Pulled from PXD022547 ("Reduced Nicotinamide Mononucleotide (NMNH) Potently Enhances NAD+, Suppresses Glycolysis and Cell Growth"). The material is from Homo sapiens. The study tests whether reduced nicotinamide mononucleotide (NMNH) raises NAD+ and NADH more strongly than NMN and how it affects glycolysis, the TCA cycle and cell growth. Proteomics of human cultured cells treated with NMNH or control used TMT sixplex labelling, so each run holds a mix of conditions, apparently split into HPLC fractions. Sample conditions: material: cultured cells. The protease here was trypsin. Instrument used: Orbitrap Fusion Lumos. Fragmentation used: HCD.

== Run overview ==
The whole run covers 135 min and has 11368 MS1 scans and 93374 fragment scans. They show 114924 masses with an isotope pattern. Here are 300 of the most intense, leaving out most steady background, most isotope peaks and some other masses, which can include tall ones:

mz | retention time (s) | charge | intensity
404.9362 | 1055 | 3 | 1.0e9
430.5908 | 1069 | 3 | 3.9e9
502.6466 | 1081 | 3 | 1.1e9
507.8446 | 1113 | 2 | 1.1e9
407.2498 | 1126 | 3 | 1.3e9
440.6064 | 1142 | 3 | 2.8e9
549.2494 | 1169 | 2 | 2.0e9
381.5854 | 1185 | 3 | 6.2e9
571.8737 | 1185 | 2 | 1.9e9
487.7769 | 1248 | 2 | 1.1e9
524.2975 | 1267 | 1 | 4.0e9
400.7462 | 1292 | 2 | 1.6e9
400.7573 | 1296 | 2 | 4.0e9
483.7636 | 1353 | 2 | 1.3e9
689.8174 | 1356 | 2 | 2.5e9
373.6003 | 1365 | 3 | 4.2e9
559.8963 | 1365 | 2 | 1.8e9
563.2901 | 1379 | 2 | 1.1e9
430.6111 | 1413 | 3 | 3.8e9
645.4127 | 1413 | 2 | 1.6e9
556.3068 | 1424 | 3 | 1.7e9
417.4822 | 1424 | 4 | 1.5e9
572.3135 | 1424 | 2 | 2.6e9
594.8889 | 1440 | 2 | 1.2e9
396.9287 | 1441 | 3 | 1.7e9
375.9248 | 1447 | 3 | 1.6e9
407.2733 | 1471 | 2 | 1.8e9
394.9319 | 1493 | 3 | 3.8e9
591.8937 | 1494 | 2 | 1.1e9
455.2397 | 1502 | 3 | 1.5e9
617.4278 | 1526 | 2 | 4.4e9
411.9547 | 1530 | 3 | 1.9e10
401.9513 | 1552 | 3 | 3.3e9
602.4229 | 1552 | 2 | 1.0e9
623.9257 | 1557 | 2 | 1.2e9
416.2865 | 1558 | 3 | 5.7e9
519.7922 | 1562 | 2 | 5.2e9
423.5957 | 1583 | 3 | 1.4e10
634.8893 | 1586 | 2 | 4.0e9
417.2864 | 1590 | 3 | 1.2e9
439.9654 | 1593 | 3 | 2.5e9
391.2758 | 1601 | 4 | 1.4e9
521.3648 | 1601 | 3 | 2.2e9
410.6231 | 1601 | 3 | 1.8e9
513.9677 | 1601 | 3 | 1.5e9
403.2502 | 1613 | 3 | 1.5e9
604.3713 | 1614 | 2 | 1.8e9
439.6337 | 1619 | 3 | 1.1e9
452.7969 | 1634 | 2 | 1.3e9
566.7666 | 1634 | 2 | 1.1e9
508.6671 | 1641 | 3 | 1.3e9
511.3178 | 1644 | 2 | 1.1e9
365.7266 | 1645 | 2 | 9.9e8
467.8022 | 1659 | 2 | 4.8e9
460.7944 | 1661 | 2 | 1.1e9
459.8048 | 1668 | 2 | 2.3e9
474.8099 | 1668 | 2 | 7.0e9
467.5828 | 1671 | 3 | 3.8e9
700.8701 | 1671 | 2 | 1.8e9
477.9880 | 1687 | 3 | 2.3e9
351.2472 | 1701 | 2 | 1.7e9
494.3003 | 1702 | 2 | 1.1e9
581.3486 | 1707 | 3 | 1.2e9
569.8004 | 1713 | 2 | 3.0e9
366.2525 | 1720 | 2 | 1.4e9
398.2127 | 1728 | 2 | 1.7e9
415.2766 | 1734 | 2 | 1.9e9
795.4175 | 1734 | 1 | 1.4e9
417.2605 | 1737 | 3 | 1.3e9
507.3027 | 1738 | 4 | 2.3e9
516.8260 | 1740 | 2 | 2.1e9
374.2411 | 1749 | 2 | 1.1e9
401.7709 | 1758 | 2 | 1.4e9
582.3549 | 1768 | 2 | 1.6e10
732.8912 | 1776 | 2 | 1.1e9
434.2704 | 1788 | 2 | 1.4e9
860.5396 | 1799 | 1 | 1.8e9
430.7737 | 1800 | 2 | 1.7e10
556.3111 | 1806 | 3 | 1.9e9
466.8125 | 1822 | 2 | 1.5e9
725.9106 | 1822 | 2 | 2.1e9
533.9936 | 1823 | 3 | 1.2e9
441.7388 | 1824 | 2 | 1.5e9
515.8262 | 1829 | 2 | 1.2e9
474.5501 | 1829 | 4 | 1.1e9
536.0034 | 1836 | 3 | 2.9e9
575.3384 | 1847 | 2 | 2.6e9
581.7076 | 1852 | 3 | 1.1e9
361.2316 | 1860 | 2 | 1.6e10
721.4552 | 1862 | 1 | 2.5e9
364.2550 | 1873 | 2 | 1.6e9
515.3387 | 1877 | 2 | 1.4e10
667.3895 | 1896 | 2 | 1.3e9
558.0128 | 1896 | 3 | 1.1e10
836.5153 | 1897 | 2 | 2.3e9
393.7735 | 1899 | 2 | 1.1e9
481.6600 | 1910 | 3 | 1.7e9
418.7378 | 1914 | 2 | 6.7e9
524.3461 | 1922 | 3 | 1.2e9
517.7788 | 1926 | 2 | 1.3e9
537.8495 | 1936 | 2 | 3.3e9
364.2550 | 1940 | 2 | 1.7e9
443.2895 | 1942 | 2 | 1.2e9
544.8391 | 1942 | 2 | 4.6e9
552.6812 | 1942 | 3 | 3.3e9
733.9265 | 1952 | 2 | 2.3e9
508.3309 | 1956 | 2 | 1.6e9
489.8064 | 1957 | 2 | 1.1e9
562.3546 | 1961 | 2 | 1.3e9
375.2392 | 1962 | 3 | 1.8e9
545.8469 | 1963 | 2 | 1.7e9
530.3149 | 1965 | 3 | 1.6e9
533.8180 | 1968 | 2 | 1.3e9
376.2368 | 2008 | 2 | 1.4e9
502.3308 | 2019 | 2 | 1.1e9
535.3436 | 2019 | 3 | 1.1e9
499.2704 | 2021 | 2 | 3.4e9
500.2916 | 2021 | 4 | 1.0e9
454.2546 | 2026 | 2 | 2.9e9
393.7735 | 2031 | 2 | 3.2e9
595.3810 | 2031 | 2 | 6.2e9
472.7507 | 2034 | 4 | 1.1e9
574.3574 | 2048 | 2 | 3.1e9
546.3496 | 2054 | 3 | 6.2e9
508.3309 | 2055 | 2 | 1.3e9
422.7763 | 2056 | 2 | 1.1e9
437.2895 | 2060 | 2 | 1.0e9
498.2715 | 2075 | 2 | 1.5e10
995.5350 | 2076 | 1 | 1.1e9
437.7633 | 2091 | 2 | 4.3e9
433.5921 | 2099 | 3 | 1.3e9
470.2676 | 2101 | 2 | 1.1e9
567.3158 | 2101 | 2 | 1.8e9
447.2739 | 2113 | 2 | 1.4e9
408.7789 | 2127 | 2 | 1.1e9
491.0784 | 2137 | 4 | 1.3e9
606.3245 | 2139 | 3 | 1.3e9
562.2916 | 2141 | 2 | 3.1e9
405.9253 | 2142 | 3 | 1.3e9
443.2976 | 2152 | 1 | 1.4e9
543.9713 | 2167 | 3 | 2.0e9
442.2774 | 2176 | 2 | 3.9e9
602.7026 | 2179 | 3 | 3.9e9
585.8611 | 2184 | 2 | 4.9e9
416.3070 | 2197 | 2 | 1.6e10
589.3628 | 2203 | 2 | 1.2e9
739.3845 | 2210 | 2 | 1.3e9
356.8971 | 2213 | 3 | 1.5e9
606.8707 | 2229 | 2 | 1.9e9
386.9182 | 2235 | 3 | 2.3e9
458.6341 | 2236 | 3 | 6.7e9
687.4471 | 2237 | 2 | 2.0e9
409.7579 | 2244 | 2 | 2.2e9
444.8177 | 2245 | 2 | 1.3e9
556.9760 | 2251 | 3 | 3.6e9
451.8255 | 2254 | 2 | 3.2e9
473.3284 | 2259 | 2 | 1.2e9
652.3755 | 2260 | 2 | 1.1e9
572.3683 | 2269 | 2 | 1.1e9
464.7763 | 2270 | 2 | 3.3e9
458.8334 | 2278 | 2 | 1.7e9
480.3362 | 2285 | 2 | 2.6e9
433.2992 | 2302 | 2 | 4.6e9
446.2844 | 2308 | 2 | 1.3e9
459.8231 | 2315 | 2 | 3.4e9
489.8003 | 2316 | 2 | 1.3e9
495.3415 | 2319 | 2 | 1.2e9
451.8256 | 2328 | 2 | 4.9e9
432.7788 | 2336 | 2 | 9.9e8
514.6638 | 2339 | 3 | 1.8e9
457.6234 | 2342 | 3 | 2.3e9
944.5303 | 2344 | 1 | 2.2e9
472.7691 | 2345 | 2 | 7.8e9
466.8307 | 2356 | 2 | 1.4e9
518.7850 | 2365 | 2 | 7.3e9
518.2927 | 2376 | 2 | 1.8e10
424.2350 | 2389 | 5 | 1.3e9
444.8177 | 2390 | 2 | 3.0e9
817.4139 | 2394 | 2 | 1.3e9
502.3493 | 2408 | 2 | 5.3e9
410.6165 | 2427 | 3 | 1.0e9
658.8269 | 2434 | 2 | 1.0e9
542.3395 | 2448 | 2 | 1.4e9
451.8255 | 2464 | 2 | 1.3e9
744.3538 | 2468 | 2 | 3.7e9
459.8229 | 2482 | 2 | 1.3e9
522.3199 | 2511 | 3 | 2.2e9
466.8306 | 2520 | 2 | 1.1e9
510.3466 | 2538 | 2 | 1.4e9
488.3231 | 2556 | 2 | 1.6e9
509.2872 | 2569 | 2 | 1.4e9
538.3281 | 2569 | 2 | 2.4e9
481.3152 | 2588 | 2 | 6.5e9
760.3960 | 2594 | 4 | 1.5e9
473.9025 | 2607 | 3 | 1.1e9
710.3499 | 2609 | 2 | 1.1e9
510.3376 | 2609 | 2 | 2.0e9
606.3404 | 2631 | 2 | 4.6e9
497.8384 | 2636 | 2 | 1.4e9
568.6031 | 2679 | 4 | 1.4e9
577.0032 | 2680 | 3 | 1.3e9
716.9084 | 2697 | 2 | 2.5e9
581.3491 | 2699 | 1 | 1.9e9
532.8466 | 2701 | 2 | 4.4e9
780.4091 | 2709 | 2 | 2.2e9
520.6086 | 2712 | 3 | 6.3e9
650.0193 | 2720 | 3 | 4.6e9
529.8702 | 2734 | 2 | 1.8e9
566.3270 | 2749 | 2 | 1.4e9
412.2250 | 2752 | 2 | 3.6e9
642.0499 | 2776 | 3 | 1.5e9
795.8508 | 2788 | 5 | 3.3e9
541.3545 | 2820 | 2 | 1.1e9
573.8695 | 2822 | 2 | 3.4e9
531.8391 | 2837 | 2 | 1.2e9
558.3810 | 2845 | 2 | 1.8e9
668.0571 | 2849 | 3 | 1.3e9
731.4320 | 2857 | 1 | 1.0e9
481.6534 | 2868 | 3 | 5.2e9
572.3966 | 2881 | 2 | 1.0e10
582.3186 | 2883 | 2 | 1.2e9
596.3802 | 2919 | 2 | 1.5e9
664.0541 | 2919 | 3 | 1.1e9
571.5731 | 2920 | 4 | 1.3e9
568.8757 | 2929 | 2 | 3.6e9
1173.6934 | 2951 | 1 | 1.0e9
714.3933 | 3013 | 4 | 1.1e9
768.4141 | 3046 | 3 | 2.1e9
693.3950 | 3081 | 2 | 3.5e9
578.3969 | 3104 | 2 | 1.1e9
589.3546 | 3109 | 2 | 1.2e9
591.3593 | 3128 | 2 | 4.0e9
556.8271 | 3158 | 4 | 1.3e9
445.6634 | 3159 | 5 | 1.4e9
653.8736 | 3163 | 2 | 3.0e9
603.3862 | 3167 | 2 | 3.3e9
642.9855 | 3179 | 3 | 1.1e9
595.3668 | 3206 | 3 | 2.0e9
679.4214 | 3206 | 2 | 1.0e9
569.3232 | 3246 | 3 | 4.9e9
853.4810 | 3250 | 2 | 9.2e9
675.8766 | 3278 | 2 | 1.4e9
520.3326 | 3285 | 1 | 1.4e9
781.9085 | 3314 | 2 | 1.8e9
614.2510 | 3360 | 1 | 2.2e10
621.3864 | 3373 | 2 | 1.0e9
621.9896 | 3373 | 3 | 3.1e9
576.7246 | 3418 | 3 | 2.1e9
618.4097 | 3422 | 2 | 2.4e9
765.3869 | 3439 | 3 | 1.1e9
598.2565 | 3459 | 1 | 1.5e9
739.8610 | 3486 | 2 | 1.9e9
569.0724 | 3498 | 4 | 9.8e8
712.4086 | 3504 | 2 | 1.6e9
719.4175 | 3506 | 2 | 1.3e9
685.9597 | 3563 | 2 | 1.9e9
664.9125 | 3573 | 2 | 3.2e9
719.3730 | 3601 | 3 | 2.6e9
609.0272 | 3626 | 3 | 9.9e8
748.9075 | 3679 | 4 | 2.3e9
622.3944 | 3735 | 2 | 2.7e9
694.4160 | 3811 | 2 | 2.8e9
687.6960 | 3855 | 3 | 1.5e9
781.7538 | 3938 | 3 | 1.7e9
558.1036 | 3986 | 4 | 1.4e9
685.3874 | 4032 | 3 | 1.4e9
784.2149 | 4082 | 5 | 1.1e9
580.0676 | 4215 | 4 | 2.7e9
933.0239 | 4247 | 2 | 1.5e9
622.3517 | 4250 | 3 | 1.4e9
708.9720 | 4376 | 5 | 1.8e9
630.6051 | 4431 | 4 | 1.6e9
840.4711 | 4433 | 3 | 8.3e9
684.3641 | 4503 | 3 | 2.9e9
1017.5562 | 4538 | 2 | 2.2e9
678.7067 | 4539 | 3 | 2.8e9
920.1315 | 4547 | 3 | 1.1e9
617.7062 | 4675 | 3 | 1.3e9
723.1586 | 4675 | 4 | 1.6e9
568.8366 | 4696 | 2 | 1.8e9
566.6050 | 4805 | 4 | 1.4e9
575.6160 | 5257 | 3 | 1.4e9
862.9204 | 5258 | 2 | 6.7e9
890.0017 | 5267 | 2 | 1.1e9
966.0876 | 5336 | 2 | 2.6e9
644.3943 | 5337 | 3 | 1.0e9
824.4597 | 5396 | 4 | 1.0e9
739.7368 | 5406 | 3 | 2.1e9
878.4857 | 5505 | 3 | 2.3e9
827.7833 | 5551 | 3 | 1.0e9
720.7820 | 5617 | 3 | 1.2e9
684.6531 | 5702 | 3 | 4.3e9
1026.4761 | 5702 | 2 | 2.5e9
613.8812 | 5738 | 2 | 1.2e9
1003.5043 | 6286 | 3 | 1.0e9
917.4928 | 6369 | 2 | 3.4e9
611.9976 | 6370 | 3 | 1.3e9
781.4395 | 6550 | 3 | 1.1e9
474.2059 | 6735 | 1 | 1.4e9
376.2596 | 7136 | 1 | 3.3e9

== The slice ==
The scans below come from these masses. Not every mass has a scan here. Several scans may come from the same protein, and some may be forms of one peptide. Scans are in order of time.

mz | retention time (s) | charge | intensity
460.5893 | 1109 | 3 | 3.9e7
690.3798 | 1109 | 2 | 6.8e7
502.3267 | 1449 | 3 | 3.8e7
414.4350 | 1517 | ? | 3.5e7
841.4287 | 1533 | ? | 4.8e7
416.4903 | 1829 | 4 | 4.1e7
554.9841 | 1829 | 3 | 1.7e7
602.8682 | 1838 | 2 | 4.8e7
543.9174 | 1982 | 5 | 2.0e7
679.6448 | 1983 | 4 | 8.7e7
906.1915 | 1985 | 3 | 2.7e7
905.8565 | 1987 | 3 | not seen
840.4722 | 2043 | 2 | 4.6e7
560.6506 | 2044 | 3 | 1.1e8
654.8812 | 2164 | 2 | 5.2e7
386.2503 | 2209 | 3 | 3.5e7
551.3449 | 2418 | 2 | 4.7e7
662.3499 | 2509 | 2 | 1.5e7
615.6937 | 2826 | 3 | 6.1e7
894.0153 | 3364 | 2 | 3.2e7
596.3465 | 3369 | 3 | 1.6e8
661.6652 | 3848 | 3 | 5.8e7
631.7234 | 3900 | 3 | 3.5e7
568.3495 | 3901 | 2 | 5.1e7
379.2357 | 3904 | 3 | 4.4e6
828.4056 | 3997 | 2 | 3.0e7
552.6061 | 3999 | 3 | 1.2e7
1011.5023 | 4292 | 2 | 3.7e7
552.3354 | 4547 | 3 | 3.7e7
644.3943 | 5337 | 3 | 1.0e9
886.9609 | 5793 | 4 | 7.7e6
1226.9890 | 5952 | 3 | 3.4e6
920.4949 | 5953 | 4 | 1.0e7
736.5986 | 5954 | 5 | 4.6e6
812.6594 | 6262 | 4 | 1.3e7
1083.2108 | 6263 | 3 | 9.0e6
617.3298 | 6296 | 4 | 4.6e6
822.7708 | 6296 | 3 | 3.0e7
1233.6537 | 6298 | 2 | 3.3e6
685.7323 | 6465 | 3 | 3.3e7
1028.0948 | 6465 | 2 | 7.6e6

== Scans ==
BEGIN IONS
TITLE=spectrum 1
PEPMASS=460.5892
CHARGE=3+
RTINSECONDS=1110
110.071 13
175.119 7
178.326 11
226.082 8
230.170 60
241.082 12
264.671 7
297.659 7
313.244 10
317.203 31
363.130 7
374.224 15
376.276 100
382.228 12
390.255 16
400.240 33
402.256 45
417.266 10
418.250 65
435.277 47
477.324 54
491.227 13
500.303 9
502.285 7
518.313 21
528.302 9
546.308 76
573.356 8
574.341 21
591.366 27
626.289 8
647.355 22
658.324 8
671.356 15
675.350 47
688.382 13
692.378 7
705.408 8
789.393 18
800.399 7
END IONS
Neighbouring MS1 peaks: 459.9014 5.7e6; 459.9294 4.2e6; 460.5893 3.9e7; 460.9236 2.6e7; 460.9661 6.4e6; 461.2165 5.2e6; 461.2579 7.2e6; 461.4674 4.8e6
Proposed sequence: [TMT6plex]-STQENNTK[TMT6plex]
Probability correct: 99%
Peak labels: 230.170 is cleaved tag; 317.203 is b1; 376.276 is y1; 390.255 is a2; 400.240 is b2-H2O; 418.250 is b2; 477.324 is y2; 518.313 is a3; 528.302 is b3-H2O; 546.308 is b3; 573.356 is y3-H2O; 574.341 is y3-NH3; 591.366 is y3; 647.355 is a4; 658.324 is b4-NH3; 675.350 is b4; 688.382 is y4-NH3; 705.408 is y4; 789.393 is b5

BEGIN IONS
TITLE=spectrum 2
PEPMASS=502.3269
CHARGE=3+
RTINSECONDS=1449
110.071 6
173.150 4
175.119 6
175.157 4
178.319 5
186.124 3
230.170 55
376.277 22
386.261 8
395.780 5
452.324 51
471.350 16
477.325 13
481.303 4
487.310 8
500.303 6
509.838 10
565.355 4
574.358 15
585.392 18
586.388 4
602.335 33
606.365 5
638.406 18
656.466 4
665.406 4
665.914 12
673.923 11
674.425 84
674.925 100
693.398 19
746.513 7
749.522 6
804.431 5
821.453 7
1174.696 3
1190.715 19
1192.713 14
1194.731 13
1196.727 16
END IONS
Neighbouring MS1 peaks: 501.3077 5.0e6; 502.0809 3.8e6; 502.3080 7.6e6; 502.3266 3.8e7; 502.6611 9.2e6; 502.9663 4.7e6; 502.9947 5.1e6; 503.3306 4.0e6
Proposed sequence: K[TMT6plex]EDLGK[TMT6plex]K[TMT6plex]
Probability correct: 75%
Lower-ranked matches: [TMT6plex]-KEDLGK[TMT6plex]K[TMT6plex], probability 10%
Peak labels for the leading candidate: 230.170 is cleaved tag; 376.277 is y1; 395.780 is y3++; 452.324 is y4++; 487.310 is b2; 509.838 is y5++; 565.355 is b6++; 574.358 is y6++; 602.335 is b3

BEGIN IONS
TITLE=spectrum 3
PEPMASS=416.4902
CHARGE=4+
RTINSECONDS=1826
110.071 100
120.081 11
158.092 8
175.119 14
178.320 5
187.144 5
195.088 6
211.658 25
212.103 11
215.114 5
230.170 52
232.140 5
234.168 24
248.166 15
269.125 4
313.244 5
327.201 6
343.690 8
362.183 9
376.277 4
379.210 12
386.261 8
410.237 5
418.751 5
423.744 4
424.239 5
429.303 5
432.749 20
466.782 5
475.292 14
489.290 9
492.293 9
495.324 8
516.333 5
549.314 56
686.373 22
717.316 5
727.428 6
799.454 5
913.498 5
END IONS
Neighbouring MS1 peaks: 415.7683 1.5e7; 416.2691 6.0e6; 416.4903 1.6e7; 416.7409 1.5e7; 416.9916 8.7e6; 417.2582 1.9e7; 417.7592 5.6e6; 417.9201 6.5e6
Proposed sequence: HK[TMT6plex]TGPNLHGLFGR
Probability correct: 99%
Peak labels: 110.071 is imm H; 120.081 is imm F; 158.092 is y1-NH3; 175.119 is y1; 195.088 is int(HG); 212.103 is int(PN); 215.114 is y2-NH3; 230.170 is cleaved tag; 232.140 is y2; 248.166 is b2++; 269.125 is int(GPN); 327.201 is b4++; 343.690 is y6++; 362.183 is y3-NH3; 379.210 is y3; 423.744 is b6-H2O++; 424.239 is b6-NH3++; 432.749 is b6++; 489.290 is b7++; 492.293 is y4; 495.324 is b2; 516.333 is int(K[TMT6plex]TG); 549.314 is y5; 686.373 is y6; 799.454 is y7; 913.498 is y8

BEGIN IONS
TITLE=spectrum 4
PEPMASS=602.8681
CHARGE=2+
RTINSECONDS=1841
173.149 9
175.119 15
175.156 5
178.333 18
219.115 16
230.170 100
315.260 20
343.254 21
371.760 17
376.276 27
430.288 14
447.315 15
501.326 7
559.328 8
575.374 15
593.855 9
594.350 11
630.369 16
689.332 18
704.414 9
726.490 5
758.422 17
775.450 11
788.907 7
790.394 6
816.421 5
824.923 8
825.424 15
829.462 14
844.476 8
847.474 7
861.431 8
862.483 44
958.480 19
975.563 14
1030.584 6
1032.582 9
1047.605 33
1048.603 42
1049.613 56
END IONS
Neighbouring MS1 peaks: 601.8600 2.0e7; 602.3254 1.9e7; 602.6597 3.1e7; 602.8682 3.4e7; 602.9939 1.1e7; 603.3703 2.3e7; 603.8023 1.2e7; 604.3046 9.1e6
Proposed sequence: [TMT6plex]-LSAEQAK[TMT6plex]
Probability correct: 99%
Peak labels: 230.170 is cleaved tag; 315.260 is a1; 343.254 is b1; 376.276 is y1; 430.288 is b2; 447.315 is y2; 501.326 is b3; 575.374 is y3; 593.855 is precursor-H2O++; 594.350 is precursor-NH3++; 630.369 is b4; 704.414 is y4; 758.422 is b5; 775.450 is y5; 829.462 is b6; 844.476 is y6-H2O; 862.483 is y6

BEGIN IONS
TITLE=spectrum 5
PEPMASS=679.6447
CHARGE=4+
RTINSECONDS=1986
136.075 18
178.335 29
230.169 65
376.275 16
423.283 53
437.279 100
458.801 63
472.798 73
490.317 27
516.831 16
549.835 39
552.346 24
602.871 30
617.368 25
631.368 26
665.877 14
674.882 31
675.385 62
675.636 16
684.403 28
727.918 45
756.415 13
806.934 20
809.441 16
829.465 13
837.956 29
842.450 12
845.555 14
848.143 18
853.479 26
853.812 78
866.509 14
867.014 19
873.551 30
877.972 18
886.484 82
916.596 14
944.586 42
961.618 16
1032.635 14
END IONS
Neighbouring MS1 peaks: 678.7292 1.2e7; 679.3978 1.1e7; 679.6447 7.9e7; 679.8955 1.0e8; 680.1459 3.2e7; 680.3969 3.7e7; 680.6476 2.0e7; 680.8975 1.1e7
Proposed sequence: [TMT6plex]-K[TMT6plex]TGQAPGYSYTAANK[TMT6plex]NK[TMT6plex]
Probability correct: 99%
Peak labels: 136.075 is imm Y; 230.169 is cleaved tag; 376.275 is y1; 437.279 is b4++; 472.798 is b5++; 490.317 is y2; 516.831 is y5++; 549.835 is b7++; 552.346 is y6++; 602.871 is y7++; 631.368 is b8++; 665.877 is b9-H2O++; 674.882 is b9++; 675.385 is precursor-NH3++++; 675.636 is precursor-NH3++++ iso1; 684.403 is y8++; 727.918 is y9++; 756.415 is b10++; 806.934 is b11++; 809.441 is y10++; 837.956 is y11++; 842.450 is b12++; 845.555 is a4; 873.551 is b4; 877.972 is b13++; 886.484 is y12++; 916.596 is a5; 944.586 is b5; 961.618 is y4; 1032.635 is y5

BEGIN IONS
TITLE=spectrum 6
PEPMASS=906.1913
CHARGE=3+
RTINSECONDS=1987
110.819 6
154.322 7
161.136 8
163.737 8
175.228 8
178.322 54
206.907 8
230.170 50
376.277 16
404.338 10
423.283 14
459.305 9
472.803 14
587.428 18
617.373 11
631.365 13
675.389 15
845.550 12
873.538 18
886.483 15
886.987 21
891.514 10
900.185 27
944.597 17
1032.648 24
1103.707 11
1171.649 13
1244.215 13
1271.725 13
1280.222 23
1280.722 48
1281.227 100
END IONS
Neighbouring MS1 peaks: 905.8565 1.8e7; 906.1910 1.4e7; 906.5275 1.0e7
Proposed sequence: [TMT6plex]-K[TMT6plex]TGQAPGYSYTAANK[TMT6plex]NK[TMT6plex] via the M+1 peak
Probability correct: 90%
Peak labels: 230.170 is cleaved tag; 376.277 is y1; 472.803 is b5++; 587.428 is b1; 631.365 is b8++; 675.389 is y8-H2O++; 886.483 is y12++; 886.987 is y12++ iso1; 900.185 is precursor-NH3+++; 944.597 is b5; 1032.648 is y5; 1103.707 is y6

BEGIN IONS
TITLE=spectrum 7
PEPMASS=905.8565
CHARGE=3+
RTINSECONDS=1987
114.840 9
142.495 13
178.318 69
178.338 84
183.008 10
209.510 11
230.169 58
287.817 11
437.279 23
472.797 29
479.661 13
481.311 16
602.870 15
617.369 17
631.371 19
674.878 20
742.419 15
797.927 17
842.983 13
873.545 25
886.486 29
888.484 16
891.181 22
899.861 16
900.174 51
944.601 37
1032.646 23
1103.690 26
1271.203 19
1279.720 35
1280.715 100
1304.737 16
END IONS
Same neutral mass as scan 5, in a different charge state and at about the same time. Shared peaks include scan 5's b4, b4++, b5++, b8++, b9++, y5, y7++ and y12++.
Proposed sequence: [TMT6plex]-K[TMT6plex]TGQAPGYSYTAANK[TMT6plex]NK[TMT6plex]
Probability correct: 99%
Peak labels: 230.169 is cleaved tag; 437.279 is b4++; 472.797 is b5++; 481.311 is y4++; 602.870 is y7++; 631.371 is b8++; 674.878 is b9++; 797.927 is b11-H2O++; 873.545 is b4; 886.486 is y12++; 899.861 is precursor-H2O+++; 900.174 is precursor-NH3+++; 1032.646 is y5; 1103.690 is y6

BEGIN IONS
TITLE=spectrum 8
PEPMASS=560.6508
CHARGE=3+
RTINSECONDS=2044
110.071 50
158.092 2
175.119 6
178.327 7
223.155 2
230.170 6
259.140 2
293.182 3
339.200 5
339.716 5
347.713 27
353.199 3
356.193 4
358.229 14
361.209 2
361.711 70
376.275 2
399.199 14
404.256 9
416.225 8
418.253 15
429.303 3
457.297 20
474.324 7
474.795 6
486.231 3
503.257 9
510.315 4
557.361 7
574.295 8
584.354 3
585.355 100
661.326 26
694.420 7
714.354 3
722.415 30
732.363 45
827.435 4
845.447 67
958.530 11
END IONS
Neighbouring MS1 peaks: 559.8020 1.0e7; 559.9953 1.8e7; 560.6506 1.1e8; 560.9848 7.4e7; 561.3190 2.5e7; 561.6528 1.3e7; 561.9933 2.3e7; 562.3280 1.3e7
Proposed sequence: [TMT6plex]-QVQHILASASPSGR
Probability correct: 99%
Peak labels: 110.071 is imm H; 158.092 is y1-NH3; 175.119 is y1; 230.170 is cleaved tag; 353.199 is b4-NH3++; 358.229 is b1; 361.711 is b4++; 399.199 is y4-NH3; 416.225 is y4; 418.253 is b5++; 429.303 is a2; 457.297 is b2; 474.795 is b6++; 486.231 is y5-NH3; 503.257 is y5; 510.315 is b7++; 557.361 is a3; 574.295 is y6; 585.355 is b3; 661.326 is y7; 694.420 is a4; 714.354 is y8-H2O; 722.415 is b4; 732.363 is y8; 827.435 is y9-H2O; 845.447 is y9; 958.530 is y10

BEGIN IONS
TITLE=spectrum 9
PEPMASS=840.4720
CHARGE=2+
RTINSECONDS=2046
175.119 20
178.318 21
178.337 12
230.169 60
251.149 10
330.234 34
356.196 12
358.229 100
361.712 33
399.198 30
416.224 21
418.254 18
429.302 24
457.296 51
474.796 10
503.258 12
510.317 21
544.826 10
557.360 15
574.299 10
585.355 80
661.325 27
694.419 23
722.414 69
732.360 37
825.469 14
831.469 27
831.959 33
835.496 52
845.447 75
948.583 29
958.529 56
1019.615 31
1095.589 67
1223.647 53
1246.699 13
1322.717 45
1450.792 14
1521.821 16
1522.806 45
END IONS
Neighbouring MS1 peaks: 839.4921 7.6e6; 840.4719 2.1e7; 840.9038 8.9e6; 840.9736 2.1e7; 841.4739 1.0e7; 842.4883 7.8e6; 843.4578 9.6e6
Same neutral mass as scan 8, at another charge and at about the same time. Recurring here: that scan's y1, y4, y5, y6, y7, y8, y9 and y10.
Proposed sequence: [TMT6plex]-QVQHILASASPSGR
Probability correct: 99%
Peak labels: 175.119 is y1; 230.169 is cleaved tag; 251.149 is int(HI); 330.234 is a1; 358.229 is b1; 399.198 is y4-NH3; 416.224 is y4; 429.302 is a2; 457.296 is b2; 503.258 is y5; 510.317 is b7++; 544.826 is b8-H2O++; 557.360 is a3; 574.299 is y6; 585.355 is b3; 661.325 is y7; 694.419 is a4; 722.414 is b4; 732.360 is y8; 831.469 is precursor-H2O++; 831.959 is precursor-NH3++; 835.496 is b5; 845.447 is y9; 948.583 is b6; 958.529 is y10; 1019.615 is b7; 1095.589 is y11; 1223.647 is y12; 1246.699 is b10-H2O; 1322.717 is y13

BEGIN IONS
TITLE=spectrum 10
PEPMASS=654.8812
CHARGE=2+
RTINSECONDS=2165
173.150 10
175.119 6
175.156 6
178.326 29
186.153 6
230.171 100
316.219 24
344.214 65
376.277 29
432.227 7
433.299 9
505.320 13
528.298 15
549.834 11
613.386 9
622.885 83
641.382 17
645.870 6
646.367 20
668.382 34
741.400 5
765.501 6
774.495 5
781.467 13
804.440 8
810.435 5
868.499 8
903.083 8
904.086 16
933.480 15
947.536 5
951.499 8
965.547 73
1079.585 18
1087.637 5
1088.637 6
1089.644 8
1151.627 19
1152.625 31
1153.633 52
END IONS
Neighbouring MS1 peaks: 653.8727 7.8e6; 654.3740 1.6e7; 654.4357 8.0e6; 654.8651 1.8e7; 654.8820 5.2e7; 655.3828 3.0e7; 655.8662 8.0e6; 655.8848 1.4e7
Proposed sequence: [TMT6plex]-NPSIYEK[TMT6plex]
Probability correct: 99%
Peak labels: 230.171 is cleaved tag; 316.219 is a1; 344.214 is b1; 376.277 is y1; 505.320 is y2; 528.298 is b3; 613.386 is a4; 641.382 is b4; 646.367 is precursor-NH3++; 668.382 is y3; 781.467 is y4; 804.440 is b5; 868.499 is y5; 933.480 is b6; 947.536 is y6-H2O; 965.547 is y6

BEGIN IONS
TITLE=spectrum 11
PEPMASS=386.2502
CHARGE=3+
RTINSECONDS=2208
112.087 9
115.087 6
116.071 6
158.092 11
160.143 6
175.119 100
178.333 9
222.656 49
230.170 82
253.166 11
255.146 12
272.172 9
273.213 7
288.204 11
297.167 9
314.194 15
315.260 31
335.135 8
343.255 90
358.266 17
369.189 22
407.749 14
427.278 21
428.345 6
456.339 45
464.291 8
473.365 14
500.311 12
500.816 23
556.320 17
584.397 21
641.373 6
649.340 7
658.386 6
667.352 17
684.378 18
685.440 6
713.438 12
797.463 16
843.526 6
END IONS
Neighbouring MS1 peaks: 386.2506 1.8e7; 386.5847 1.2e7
Proposed sequence: [TMT6plex]-LLQELRR
Probability correct: 65%
Lower-ranked matches: [TMT6plex]-IIQELRR, probability 25%
Peak labels for the leading candidate: 112.087 is imm R-NH3; 158.092 is y1-NH3; 175.119 is y1; 222.656 is y3++; 230.170 is cleaved tag; 314.194 is y2-NH3; 315.260 is a1; 343.255 is b1; 407.749 is y6++; 427.278 is y3-NH3; 428.345 is a2; 456.339 is b2; 556.320 is y4-NH3; 584.397 is b3; 684.378 is y5-NH3; 685.440 is a4; 713.438 is b4; 797.463 is y6-NH3

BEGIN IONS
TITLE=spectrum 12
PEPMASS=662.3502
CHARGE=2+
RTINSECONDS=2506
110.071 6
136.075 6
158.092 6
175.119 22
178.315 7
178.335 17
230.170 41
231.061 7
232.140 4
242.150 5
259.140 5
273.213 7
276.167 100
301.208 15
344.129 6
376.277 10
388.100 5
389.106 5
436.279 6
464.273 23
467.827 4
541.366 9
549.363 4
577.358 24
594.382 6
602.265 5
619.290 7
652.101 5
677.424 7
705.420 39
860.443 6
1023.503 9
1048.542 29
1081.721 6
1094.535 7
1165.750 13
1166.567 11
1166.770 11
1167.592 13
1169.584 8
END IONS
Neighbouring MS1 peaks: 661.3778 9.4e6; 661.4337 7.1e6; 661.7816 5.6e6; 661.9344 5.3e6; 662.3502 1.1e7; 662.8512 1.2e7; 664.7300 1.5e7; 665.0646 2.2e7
Proposed sequence: [TMT6plex]-AYLQPMDTR
Probability correct: 99%
Peak labels: 136.075 is imm Y; 158.092 is y1-NH3; 175.119 is y1; 230.170 is cleaved tag; 242.150 is int(LQ); 259.140 is y2-NH3; 273.213 is a1; 276.167 is y2; 301.208 is b1; 344.129 is int(PMD); 436.279 is a2; 464.273 is b2; 549.363 is a3; 577.358 is b3; 602.265 is y5-NH3; 619.290 is y5; 677.424 is a4; 705.420 is b4; 860.443 is y7; 1023.503 is y8; 1048.542 is b7

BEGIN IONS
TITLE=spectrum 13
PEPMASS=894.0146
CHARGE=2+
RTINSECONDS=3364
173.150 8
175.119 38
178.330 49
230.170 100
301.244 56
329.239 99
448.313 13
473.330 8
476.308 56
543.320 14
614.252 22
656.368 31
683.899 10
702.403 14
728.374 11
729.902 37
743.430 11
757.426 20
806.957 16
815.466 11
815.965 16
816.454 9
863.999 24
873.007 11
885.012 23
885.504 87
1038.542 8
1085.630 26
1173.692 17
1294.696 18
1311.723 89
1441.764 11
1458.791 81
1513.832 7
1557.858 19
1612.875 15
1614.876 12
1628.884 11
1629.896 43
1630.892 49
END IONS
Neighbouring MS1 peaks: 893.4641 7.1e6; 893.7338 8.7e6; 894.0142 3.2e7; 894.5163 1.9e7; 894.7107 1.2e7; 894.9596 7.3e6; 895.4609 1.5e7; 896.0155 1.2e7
Proposed sequence: [TMT6plex]-VFPEK[TMT6plex]GYSFVR
Probability correct: 99%
Peak labels: 175.119 is y1; 230.170 is cleaved tag; 301.244 is a1; 329.239 is b1; 448.313 is a2; 476.308 is b2; 543.320 is y7++; 656.368 is y9++; 683.899 is b8++; 702.403 is b4; 728.374 is y6; 729.902 is y10++; 757.426 is b9++; 806.957 is b10++; 885.012 is precursor-H2O++; 885.504 is precursor-NH3++; 1085.630 is y7; 1294.696 is y9-NH3; 1311.723 is y9; 1441.764 is y10-NH3; 1458.791 is y10; 1513.832 is b9

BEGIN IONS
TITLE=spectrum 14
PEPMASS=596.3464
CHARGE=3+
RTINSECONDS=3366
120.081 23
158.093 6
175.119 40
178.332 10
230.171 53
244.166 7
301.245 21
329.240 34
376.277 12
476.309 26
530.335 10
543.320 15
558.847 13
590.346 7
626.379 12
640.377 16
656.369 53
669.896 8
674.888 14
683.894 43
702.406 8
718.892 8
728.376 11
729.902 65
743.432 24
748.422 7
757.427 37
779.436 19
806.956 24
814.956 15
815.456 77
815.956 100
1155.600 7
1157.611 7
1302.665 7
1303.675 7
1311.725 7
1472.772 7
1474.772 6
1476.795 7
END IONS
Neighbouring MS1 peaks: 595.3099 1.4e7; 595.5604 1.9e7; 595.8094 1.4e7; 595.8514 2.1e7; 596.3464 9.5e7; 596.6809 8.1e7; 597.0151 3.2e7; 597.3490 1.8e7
The same neutral mass as scan 13, at another charge and at about the same time. Shared peaks include that scan's b9++, b10++, y1, y6, y7++, y9, y9++ and y10++.
Proposed sequence: [TMT6plex]-VFPEK[TMT6plex]GYSFVR
Probability correct: 99%
Peak labels: 120.081 is imm F; 158.093 is y1-NH3; 175.119 is y1; 230.171 is cleaved tag; 301.245 is a1; 329.240 is b1; 476.309 is b2; 530.335 is b5++; 543.320 is y7++; 558.847 is b6++; 590.346 is precursor-H2O+++; 640.377 is b7++; 656.369 is y9++; 674.888 is b8-H2O++; 683.894 is b8++; 702.406 is b4; 728.376 is y6; 729.902 is y10++; 748.422 is b9-H2O++; 757.427 is b9++; 806.956 is b10++; 1311.725 is y9

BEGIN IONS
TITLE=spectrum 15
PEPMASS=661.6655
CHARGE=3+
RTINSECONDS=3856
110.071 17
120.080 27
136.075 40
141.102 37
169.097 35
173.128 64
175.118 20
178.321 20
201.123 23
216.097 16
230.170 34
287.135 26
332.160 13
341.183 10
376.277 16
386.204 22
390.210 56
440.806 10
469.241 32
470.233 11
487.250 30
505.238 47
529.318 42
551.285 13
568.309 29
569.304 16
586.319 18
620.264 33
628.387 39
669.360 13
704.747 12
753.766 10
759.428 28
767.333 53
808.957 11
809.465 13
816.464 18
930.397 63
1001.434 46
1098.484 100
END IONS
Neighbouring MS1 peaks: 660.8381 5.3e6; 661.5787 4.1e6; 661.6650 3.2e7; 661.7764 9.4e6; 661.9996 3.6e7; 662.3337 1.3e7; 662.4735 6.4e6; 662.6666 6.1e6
Proposed sequence: unassigned

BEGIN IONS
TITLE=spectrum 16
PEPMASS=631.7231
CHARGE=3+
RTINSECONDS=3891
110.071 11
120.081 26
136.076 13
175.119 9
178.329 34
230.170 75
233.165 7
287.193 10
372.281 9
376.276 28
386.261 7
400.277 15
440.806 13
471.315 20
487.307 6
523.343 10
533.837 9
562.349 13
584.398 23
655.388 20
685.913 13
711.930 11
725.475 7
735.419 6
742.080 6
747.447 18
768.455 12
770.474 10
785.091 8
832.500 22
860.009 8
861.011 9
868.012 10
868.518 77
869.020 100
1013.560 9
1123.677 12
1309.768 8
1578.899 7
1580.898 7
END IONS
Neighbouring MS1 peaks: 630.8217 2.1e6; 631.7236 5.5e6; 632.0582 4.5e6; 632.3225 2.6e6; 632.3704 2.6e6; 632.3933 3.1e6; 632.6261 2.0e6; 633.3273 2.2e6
Proposed sequence: [TMT6plex]-GIALWGGEK[TMT6plex]FK[TMT6plex]
Probability correct: 99%
Peak labels: 120.081 is imm F; 230.170 is cleaved tag; 287.193 is b1; 372.281 is a2; 376.276 is y1; 400.277 is b2; 440.806 is y3++; 471.315 is b3; 523.343 is y2; 533.837 is y5++; 562.349 is y6++; 584.398 is b4; 655.388 is y7++; 685.913 is b9++; 711.930 is y8++; 747.447 is y9++; 770.474 is b5; 1013.560 is b8; 1123.677 is y6; 1309.768 is y7

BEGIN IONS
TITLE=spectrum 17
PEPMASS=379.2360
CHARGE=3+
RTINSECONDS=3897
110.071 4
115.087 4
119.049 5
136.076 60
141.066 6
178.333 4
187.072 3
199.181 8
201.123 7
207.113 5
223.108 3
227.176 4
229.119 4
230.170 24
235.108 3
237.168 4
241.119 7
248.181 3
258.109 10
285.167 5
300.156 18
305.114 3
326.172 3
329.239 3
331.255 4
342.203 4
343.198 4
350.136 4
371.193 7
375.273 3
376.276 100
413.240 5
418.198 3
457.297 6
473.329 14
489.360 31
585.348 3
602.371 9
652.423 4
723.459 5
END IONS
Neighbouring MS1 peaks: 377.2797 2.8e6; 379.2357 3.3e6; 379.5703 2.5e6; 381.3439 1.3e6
Proposed sequence: ADLIAYLK[TMT6plex]
Probability correct: 99%
Peak labels: 136.076 is imm Y; 187.072 is b2; 199.181 is int(LI-CO); 201.123 is int(DL-CO); 207.113 is int(AY-CO); 227.176 is int(LI); 229.119 is int(DL); 230.170 is cleaved tag; 235.108 is int(AY); 300.156 is b3; 342.203 is int(DLI); 376.276 is y1; 413.240 is b4; 489.360 is y2; 652.423 is y3; 723.459 is y4

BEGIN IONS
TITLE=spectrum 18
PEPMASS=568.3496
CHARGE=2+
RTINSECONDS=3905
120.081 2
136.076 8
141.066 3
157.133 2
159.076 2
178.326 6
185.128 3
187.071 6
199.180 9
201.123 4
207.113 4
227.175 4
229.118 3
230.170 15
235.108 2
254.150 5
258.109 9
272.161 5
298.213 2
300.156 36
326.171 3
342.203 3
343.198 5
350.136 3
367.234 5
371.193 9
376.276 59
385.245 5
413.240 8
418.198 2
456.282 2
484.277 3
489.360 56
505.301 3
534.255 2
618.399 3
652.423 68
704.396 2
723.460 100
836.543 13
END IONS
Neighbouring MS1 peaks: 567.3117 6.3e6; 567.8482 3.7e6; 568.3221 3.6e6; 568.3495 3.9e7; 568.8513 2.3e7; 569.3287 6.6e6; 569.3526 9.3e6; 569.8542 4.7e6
The same neutral mass as scan 17, at another charge and at about the same time. Shared peaks include that scan's b2, b3, b4, y1, y2, y3 and y4.
Proposed sequence: ADLIAYLK[TMT6plex]
Probability correct: 99%
Peak labels: 136.076 is imm Y; 157.133 is int(IA-CO); 159.076 is a2; 185.128 is int(IA); 187.071 is b2; 199.180 is int(LI-CO); 201.123 is int(DL-CO); 207.113 is int(AY-CO); 227.175 is int(LI); 229.118 is int(DL); 230.170 is cleaved tag; 235.108 is int(AY); 272.161 is a3; 298.213 is int(LIA); 300.156 is b3; 342.203 is int(DLI); 376.276 is y1; 385.245 is a4; 413.240 is b4; 456.282 is a5; 484.277 is b5; 489.360 is y2; 652.423 is y3; 723.460 is y4; 836.543 is y5

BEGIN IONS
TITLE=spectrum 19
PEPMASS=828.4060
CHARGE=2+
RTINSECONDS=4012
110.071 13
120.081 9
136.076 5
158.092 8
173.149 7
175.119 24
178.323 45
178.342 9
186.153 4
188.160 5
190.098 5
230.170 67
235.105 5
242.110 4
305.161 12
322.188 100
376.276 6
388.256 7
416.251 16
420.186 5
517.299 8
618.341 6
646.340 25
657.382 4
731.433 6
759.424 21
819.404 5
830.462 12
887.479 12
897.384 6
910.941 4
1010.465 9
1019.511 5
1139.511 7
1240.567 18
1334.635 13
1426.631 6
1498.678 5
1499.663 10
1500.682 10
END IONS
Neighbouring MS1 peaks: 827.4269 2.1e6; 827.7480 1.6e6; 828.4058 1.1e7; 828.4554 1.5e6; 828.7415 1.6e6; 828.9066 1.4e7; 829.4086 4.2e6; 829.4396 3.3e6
Proposed sequence: [TMT6plex]-WTELAGC[Carbamidomethyl]TADFR
Probability correct: 99%
Peak labels: 120.081 is imm F; 158.092 is y1-NH3; 175.119 is y1; 230.170 is cleaved tag; 305.161 is y2-NH3; 322.188 is y2; 388.256 is a1; 416.251 is b1; 420.186 is y3-NH3; 517.299 is b2; 618.341 is a3; 646.340 is b3; 731.433 is a4; 759.424 is b4; 819.404 is precursor-H2O++; 830.462 is b5; 887.479 is b6; 897.384 is y8; 1010.465 is y9; 1139.511 is y10; 1240.567 is y11; 1334.635 is b10

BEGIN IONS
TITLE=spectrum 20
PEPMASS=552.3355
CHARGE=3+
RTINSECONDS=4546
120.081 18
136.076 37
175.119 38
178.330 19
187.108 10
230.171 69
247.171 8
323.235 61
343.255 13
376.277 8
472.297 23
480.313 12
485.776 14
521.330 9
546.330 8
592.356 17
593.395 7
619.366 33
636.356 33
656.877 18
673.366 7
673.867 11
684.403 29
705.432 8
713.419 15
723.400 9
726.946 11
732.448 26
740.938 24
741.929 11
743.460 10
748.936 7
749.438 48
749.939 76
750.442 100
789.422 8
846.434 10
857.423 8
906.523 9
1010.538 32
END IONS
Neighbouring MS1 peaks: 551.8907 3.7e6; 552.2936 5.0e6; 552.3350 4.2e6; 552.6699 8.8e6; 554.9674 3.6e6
Proposed sequence: [TMT6plex]-LEFLYDK[TMT6plex]LR
Probability correct: 99%
Peak labels: 120.081 is imm F; 136.076 is imm Y; 175.119 is y1; 230.171 is cleaved tag; 323.235 is y3++; 343.255 is b1; 472.297 is b2; 546.330 is precursor-H2O+++; 592.356 is y7++; 619.366 is b3; 636.356 is int(YDK[TMT6plex]); 656.877 is y8++; 684.403 is b7++; 732.448 is b4; 740.938 is b8++; 743.460 is y4-NH3; 749.438 is int(LYDK[TMT6plex]); 906.523 is y5-NH3; 1010.538 is b6

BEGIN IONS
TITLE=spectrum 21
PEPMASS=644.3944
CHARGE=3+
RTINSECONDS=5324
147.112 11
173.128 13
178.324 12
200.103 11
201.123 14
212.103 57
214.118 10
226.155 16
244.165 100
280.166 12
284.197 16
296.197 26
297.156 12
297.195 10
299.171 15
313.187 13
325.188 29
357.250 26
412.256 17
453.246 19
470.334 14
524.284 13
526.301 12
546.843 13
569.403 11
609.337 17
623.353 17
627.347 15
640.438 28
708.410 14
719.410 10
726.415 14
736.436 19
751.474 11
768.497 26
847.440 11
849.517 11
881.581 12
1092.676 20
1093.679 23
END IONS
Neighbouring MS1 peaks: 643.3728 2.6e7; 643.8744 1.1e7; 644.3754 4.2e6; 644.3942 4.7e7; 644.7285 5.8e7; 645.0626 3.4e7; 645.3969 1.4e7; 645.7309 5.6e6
Proposed sequence: unidentified

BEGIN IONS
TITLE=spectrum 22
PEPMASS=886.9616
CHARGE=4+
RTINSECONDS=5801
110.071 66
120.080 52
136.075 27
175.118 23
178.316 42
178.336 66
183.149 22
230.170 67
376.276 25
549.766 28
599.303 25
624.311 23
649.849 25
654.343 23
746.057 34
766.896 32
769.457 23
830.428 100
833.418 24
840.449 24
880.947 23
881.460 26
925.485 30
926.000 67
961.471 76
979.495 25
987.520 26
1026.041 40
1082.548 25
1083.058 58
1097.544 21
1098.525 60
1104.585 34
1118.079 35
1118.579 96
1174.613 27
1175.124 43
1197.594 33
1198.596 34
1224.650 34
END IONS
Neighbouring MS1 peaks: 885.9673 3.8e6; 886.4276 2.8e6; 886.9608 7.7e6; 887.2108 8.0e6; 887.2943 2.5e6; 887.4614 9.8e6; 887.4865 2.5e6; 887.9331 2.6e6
Proposed sequence: [TMT6plex]-GYGFVSFYNK[TMT6plex]LDAENAIVHMGGQWLGGR
Probability correct: 90%
Peak labels: 110.071 is imm H; 120.080 is imm F; 136.075 is imm Y; 175.118 is y1; 230.170 is cleaved tag; 549.766 is y10++; 599.303 is y11++; 654.343 is b4; 830.428 is y8; 840.449 is b6; 925.485 is b12++; 961.471 is y9; 987.520 is b7; 1082.548 is b15++; 1083.058 is b15++ iso1; 1098.525 is y10; 1118.079 is b16++; 1174.613 is b17++; 1175.124 is b17++ iso1; 1197.594 is y11; 1198.596 is y11 iso1

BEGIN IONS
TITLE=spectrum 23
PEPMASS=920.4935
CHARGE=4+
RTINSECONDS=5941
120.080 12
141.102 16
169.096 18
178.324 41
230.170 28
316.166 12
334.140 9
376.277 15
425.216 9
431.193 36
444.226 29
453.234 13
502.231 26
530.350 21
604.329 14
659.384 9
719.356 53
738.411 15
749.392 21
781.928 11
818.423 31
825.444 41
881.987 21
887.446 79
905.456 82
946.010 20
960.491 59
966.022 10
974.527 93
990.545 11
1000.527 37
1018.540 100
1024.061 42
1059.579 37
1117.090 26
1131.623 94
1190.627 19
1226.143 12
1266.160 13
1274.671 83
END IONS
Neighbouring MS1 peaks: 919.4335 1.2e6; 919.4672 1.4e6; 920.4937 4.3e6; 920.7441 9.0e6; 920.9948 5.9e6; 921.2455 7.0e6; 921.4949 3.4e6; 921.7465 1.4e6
Proposed sequence: [TMT6plex]-SWTDVSLLPAFDAVGQLSSGTK[TMT6plex]PNPQVYSR
Probability correct: 99%
Peak labels: 120.080 is imm F; 141.102 is int(PA-CO); 169.096 is int(PA); 230.170 is cleaved tag; 316.166 is int(PAF); 334.140 is int(AFD); 425.216 is y3; 431.193 is int(PAFD); 502.231 is int(WTDV); 604.329 is b3; 659.384 is y9++; 719.356 is b4; 738.411 is y11++; 749.392 is y6; 781.928 is y12++; 818.423 is b5; 825.444 is y13++; 881.987 is y14++; 887.446 is b6-H2O; 905.456 is b6; 946.010 is y15++; 960.491 is y8; 966.022 is y16-NH3++; 974.527 is y16++; 990.545 is a7; 1000.527 is b7-H2O; 1018.540 is b7; 1024.061 is y17++; 1059.579 is y18++; 1117.090 is y19++; 1131.623 is b8; 1190.627 is y20++; 1226.143 is y21++; 1266.160 is y22-NH3++; 1274.671 is y22++

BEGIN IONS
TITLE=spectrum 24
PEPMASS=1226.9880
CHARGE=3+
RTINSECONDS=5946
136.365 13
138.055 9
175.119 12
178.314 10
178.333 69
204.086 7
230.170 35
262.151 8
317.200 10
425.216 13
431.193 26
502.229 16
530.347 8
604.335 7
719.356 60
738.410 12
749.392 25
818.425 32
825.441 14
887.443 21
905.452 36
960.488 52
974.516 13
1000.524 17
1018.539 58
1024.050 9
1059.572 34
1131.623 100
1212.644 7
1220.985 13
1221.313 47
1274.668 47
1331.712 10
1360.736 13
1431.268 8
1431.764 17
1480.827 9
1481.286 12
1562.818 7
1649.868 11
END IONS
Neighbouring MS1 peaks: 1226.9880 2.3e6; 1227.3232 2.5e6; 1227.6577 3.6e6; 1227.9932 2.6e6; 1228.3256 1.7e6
The same neutral mass as scan 23, at another charge and at about the same time. The peaks in common include scan 23's y6, y8, y11++, y13++, y16++, y17++, y18++ and y22++.
Proposed sequence: [TMT6plex]-SWTDVSLLPAFDAVGQLSSGTK[TMT6plex]PNPQVYSR
Probability correct: 99%
Peak labels: 175.119 is y1; 230.170 is cleaved tag; 262.151 is y2; 317.200 is b1; 425.216 is y3; 431.193 is int(PAFD); 502.229 is int(WTDV); 604.335 is b3; 719.356 is b4; 738.410 is y11++; 749.392 is y6; 818.425 is b5; 825.441 is y13++; 887.443 is b6-H2O; 905.452 is b6; 960.488 is y8; 974.516 is y16++; 1000.524 is b7-H2O; 1018.539 is b7; 1024.050 is y17++; 1059.572 is y18++; 1131.623 is b8; 1220.985 is precursor-H2O+++; 1221.313 is precursor-NH3+++; 1274.668 is y22++; 1431.268 is y25++; 1431.764 is y25++ iso1; 1480.827 is y26++; 1562.818 is y12; 1649.868 is y13

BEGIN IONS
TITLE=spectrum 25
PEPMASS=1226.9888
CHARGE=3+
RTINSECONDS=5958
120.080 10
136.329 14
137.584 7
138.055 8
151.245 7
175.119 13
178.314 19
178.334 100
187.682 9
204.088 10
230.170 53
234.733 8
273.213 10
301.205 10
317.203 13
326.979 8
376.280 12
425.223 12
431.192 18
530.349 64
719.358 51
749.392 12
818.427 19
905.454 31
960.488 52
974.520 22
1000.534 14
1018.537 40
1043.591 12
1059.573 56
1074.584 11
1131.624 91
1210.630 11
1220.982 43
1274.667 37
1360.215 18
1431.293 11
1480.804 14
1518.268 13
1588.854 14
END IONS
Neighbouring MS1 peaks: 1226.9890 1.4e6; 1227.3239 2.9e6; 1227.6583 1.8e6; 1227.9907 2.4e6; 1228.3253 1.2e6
The same neutral mass as scan 23, in a different charge state and at about the same time. Shared peaks include scan 23's b6, b7, b8, y6, y8, y16++, y18++ and y22++.
Proposed sequence: [TMT6plex]-SWTDVSLLPAFDAVGQLSSGTK[TMT6plex]PNPQVYSR
Probability correct: 90%
Peak labels: 120.080 is imm F; 175.119 is y1; 230.170 is cleaved tag; 317.203 is b1; 431.192 is int(PAFD); 719.358 is b4; 749.392 is y6; 818.427 is b5; 905.454 is b6; 960.488 is y8; 974.520 is y16++; 1000.534 is b7-H2O; 1018.537 is b7; 1059.573 is y18++; 1131.624 is b8; 1220.982 is precursor-H2O+++; 1274.667 is y22++; 1360.215 is b22++; 1431.293 is y25++; 1480.804 is y26++; 1588.854 is y28++

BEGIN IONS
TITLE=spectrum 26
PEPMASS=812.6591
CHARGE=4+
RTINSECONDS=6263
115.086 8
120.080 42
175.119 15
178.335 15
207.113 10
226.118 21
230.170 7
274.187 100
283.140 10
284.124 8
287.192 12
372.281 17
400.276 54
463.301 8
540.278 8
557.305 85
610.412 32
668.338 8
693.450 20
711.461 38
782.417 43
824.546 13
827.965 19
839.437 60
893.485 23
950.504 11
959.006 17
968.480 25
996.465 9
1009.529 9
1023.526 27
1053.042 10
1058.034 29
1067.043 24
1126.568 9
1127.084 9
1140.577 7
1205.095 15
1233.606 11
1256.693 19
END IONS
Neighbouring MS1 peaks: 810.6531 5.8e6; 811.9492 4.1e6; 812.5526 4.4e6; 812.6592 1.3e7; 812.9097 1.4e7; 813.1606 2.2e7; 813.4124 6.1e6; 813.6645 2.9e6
Proposed sequence: [TMT6plex]-GLPITITESDIREMMESFEGPQPADVR
Probability correct: 99%
Peak labels: 120.080 is imm F; 175.119 is y1; 226.118 is int(PQ); 230.170 is cleaved tag; 274.187 is y2; 283.140 is int(GPQ); 284.124 is int(EGP); 287.192 is b1; 372.281 is a2; 400.276 is b2; 540.278 is y5-NH3; 557.305 is y5; 610.412 is b4; 668.338 is y6-NH3; 693.450 is b5-H2O; 711.461 is b5; 782.417 is y7; 824.546 is b6; 827.965 is b13++; 839.437 is y8; 893.485 is b14++; 959.006 is b15++; 968.480 is y9; 996.465 is y17++; 1023.526 is b16++; 1058.034 is b17-H2O++; 1067.043 is b17++; 1140.577 is b18++; 1205.095 is b19++; 1233.606 is b20++; 1256.693 is b10

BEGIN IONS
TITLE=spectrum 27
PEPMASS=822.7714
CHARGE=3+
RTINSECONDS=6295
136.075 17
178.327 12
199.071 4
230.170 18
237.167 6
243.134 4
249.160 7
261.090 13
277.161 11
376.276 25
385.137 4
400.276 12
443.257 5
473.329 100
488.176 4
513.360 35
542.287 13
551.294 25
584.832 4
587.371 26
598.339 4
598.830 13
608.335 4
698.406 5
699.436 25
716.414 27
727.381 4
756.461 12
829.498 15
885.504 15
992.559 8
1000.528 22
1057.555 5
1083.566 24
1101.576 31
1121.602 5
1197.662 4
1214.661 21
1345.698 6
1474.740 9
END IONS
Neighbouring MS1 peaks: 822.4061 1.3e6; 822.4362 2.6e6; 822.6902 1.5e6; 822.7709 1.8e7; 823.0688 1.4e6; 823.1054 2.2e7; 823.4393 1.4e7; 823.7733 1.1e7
Proposed sequence: [TMT6plex]-GIIWGEDTLMEYLENPK[TMT6plex]
Probability correct: 99%
Peak labels: 136.075 is imm Y; 230.170 is cleaved tag; 237.167 is y2++; 243.134 is int(LE); 261.090 is int(ME); 376.276 is y1; 400.276 is b2; 473.329 is y2; 488.176 is int(WGED); 513.360 is b3; 587.371 is y3; 698.406 is y4-H2O; 699.436 is b4; 716.414 is y4; 727.381 is y16+++; 756.461 is b5; 829.498 is y5; 885.504 is b6; 992.559 is y6; 1000.528 is b7; 1083.566 is b8-H2O; 1101.576 is b8; 1121.602 is y7; 1214.661 is b9; 1345.698 is b10; 1474.740 is b11

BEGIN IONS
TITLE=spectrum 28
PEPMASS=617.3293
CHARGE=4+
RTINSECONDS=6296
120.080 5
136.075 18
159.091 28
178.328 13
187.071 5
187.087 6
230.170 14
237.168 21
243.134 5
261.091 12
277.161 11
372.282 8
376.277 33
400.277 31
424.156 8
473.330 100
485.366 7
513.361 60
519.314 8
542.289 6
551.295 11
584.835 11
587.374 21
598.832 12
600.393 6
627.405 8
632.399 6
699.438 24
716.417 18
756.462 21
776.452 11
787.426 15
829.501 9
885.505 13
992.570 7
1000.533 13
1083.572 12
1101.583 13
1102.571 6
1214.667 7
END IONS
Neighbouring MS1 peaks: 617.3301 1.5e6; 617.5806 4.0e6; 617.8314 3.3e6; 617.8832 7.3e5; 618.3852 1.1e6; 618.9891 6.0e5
The same neutral mass as scan 27, at another charge and at about the same time. The peaks in common include scan 27's b9, y1, y2, y2++, y3, y4, y5 and y6.
Proposed sequence: [TMT6plex]-GIIWGEDTLMEYLENPK[TMT6plex]
Probability correct: 99%
Peak labels: 136.075 is imm Y; 159.091 is imm W; 187.071 is int(GE); 230.170 is cleaved tag; 237.168 is y2++; 243.134 is int(LE); 261.091 is int(ME); 372.282 is a2; 376.277 is y1; 400.277 is b2; 424.156 is int(MEY); 473.330 is y2; 485.366 is a3; 513.361 is b3; 587.374 is y3; 699.438 is b4; 716.417 is y4; 756.462 is b5; 829.501 is y5; 885.505 is b6; 992.570 is y6; 1000.533 is b7; 1083.572 is b8-H2O; 1101.583 is b8; 1214.667 is b9

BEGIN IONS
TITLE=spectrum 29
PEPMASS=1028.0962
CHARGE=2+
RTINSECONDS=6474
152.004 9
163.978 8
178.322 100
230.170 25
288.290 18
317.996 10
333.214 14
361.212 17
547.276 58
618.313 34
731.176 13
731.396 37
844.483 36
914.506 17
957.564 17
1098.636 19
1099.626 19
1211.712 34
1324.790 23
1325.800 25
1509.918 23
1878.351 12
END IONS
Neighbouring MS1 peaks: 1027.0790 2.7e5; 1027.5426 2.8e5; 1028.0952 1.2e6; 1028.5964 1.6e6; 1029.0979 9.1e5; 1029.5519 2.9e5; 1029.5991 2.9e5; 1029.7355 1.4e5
Proposed sequence: [TMT6plex]-MADAIILAIAGGQELLAR
Probability correct: 90%
Peak labels: 230.170 is cleaved tag; 333.214 is a1; 361.212 is b1; 547.276 is b3; 618.313 is b4; 731.396 is b5; 844.483 is b6; 914.506 is y9; 957.564 is b7; 1098.636 is y11; 1211.712 is y12; 1324.790 is y13; 1325.800 is y13 iso1

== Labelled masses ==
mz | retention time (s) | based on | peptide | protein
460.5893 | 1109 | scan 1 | [TMT6plex]-STQENNTK[TMT6plex] | TIAL1
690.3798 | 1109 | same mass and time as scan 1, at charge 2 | [TMT6plex]-STQENNTK[TMT6plex] | TIAL1
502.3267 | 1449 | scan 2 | K[TMT6plex]EDLGK[TMT6plex]K[TMT6plex] (site uncertain) | SEC31A
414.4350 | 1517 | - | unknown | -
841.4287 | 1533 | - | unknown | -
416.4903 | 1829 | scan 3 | HK[TMT6plex]TGPNLHGLFGR | CYCS
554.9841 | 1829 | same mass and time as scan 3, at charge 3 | HK[TMT6plex]TGPNLHGLFGR | CYCS
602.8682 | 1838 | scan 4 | [TMT6plex]-LSAEQAK[TMT6plex] | CCAR2 (or a close relative)
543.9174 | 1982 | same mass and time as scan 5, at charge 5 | [TMT6plex]-K[TMT6plex]TGQAPGYSYTAANK[TMT6plex]NK[TMT6plex] | CYCS
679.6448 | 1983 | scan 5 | [TMT6plex]-K[TMT6plex]TGQAPGYSYTAANK[TMT6plex]NK[TMT6plex] | CYCS
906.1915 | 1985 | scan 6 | [TMT6plex]-K[TMT6plex]TGQAPGYSYTAANK[TMT6plex]NK[TMT6plex] via the M+1 peak | CYCS
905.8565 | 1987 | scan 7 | [TMT6plex]-K[TMT6plex]TGQAPGYSYTAANK[TMT6plex]NK[TMT6plex] | CYCS
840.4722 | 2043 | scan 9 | [TMT6plex]-QVQHILASASPSGR | SEC31A
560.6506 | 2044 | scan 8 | [TMT6plex]-QVQHILASASPSGR | SEC31A
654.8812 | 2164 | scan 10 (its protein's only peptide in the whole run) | [TMT6plex]-NPSIYEK[TMT6plex] | SAP30BP (rests on one peptide)
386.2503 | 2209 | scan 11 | [TMT6plex]-LLQELRR (I or L uncertain) | CCAR2 (or a close relative)
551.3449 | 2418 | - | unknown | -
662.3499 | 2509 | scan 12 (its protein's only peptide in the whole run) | [TMT6plex]-AYLQPMDTR | TRAPPC13 (rests on one peptide)
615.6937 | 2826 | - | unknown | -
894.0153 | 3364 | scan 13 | [TMT6plex]-VFPEK[TMT6plex]GYSFVR | TIAL1
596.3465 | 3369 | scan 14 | [TMT6plex]-VFPEK[TMT6plex]GYSFVR | TIAL1
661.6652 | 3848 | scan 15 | unknown | -
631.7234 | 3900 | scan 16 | [TMT6plex]-GIALWGGEK[TMT6plex]FK[TMT6plex] | EIF3B
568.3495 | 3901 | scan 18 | ADLIAYLK[TMT6plex] | CYCS
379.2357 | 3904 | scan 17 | ADLIAYLK[TMT6plex] | CYCS
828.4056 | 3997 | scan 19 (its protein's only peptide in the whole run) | [TMT6plex]-WTELAGC[Carbamidomethyl]TADFR | LMAN2 (rests on one peptide)
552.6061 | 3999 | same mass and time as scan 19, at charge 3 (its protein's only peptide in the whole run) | [TMT6plex]-WTELAGC[Carbamidomethyl]TADFR | LMAN2 (rests on one peptide)
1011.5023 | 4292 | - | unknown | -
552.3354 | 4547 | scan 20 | [TMT6plex]-LEFLYDK[TMT6plex]LR | SEC31A
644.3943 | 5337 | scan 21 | unknown | -
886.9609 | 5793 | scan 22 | [TMT6plex]-GYGFVSFYNK[TMT6plex]LDAENAIVHMGGQWLGGR | TIAL1
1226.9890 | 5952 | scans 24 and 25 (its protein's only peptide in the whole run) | [TMT6plex]-SWTDVSLLPAFDAVGQLSSGTK[TMT6plex]PNPQVYSR | OAS3 (rests on one peptide)
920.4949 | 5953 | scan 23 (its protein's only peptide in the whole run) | [TMT6plex]-SWTDVSLLPAFDAVGQLSSGTK[TMT6plex]PNPQVYSR | OAS3 (rests on one peptide)
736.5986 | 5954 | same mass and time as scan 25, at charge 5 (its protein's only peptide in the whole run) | [TMT6plex]-SWTDVSLLPAFDAVGQLSSGTK[TMT6plex]PNPQVYSR | OAS3 (rests on one peptide)
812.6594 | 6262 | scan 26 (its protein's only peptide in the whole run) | [TMT6plex]-GLPITITESDIREMMESFEGPQPADVR | RBM5 (rests on one peptide)
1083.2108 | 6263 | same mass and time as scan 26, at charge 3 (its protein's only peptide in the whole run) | [TMT6plex]-GLPITITESDIREMMESFEGPQPADVR | RBM5 (rests on one peptide)
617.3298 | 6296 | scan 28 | [TMT6plex]-GIIWGEDTLMEYLENPK[TMT6plex] | CYCS
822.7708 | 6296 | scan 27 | [TMT6plex]-GIIWGEDTLMEYLENPK[TMT6plex] | CYCS
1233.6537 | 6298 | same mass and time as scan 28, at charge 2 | [TMT6plex]-GIIWGEDTLMEYLENPK[TMT6plex] | CYCS
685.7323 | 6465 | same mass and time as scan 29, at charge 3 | [TMT6plex]-MADAIILAIAGGQELLAR | SEC31A
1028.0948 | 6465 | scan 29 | [TMT6plex]-MADAIILAIAGGQELLAR | SEC31A

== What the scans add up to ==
- Scans 1, 13, 14 and 22: 3 peptides of Nucleolysin TIAR (TIAL1, Q01085). These scans cover residues 139-166, 182-189 and 236-246 of its 375 residues.
- Scans 2, 8, 9, 20 and 29: 4 peptides of Protein transport protein Sec31A (SEC31A, O94979). These scans cover residues 179-192, 497-503, 595-612 and 1150-1158 of its 1220 residues.
- Scans 3, 5, 6, 7, 17, 18, 27 and 28: 4 peptides of Cytochrome c (CYCS, P99999). These scans cover residues 27-73 and 93-100 of its 105 residues.
- Scans 4 and 11: 2 peptides of Cell cycle and apoptosis regulator protein 2 (CCAR2, Q8N163). These scans cover residues 736-742 and 888-894 of its 923 residues. Each could also come from a close relative.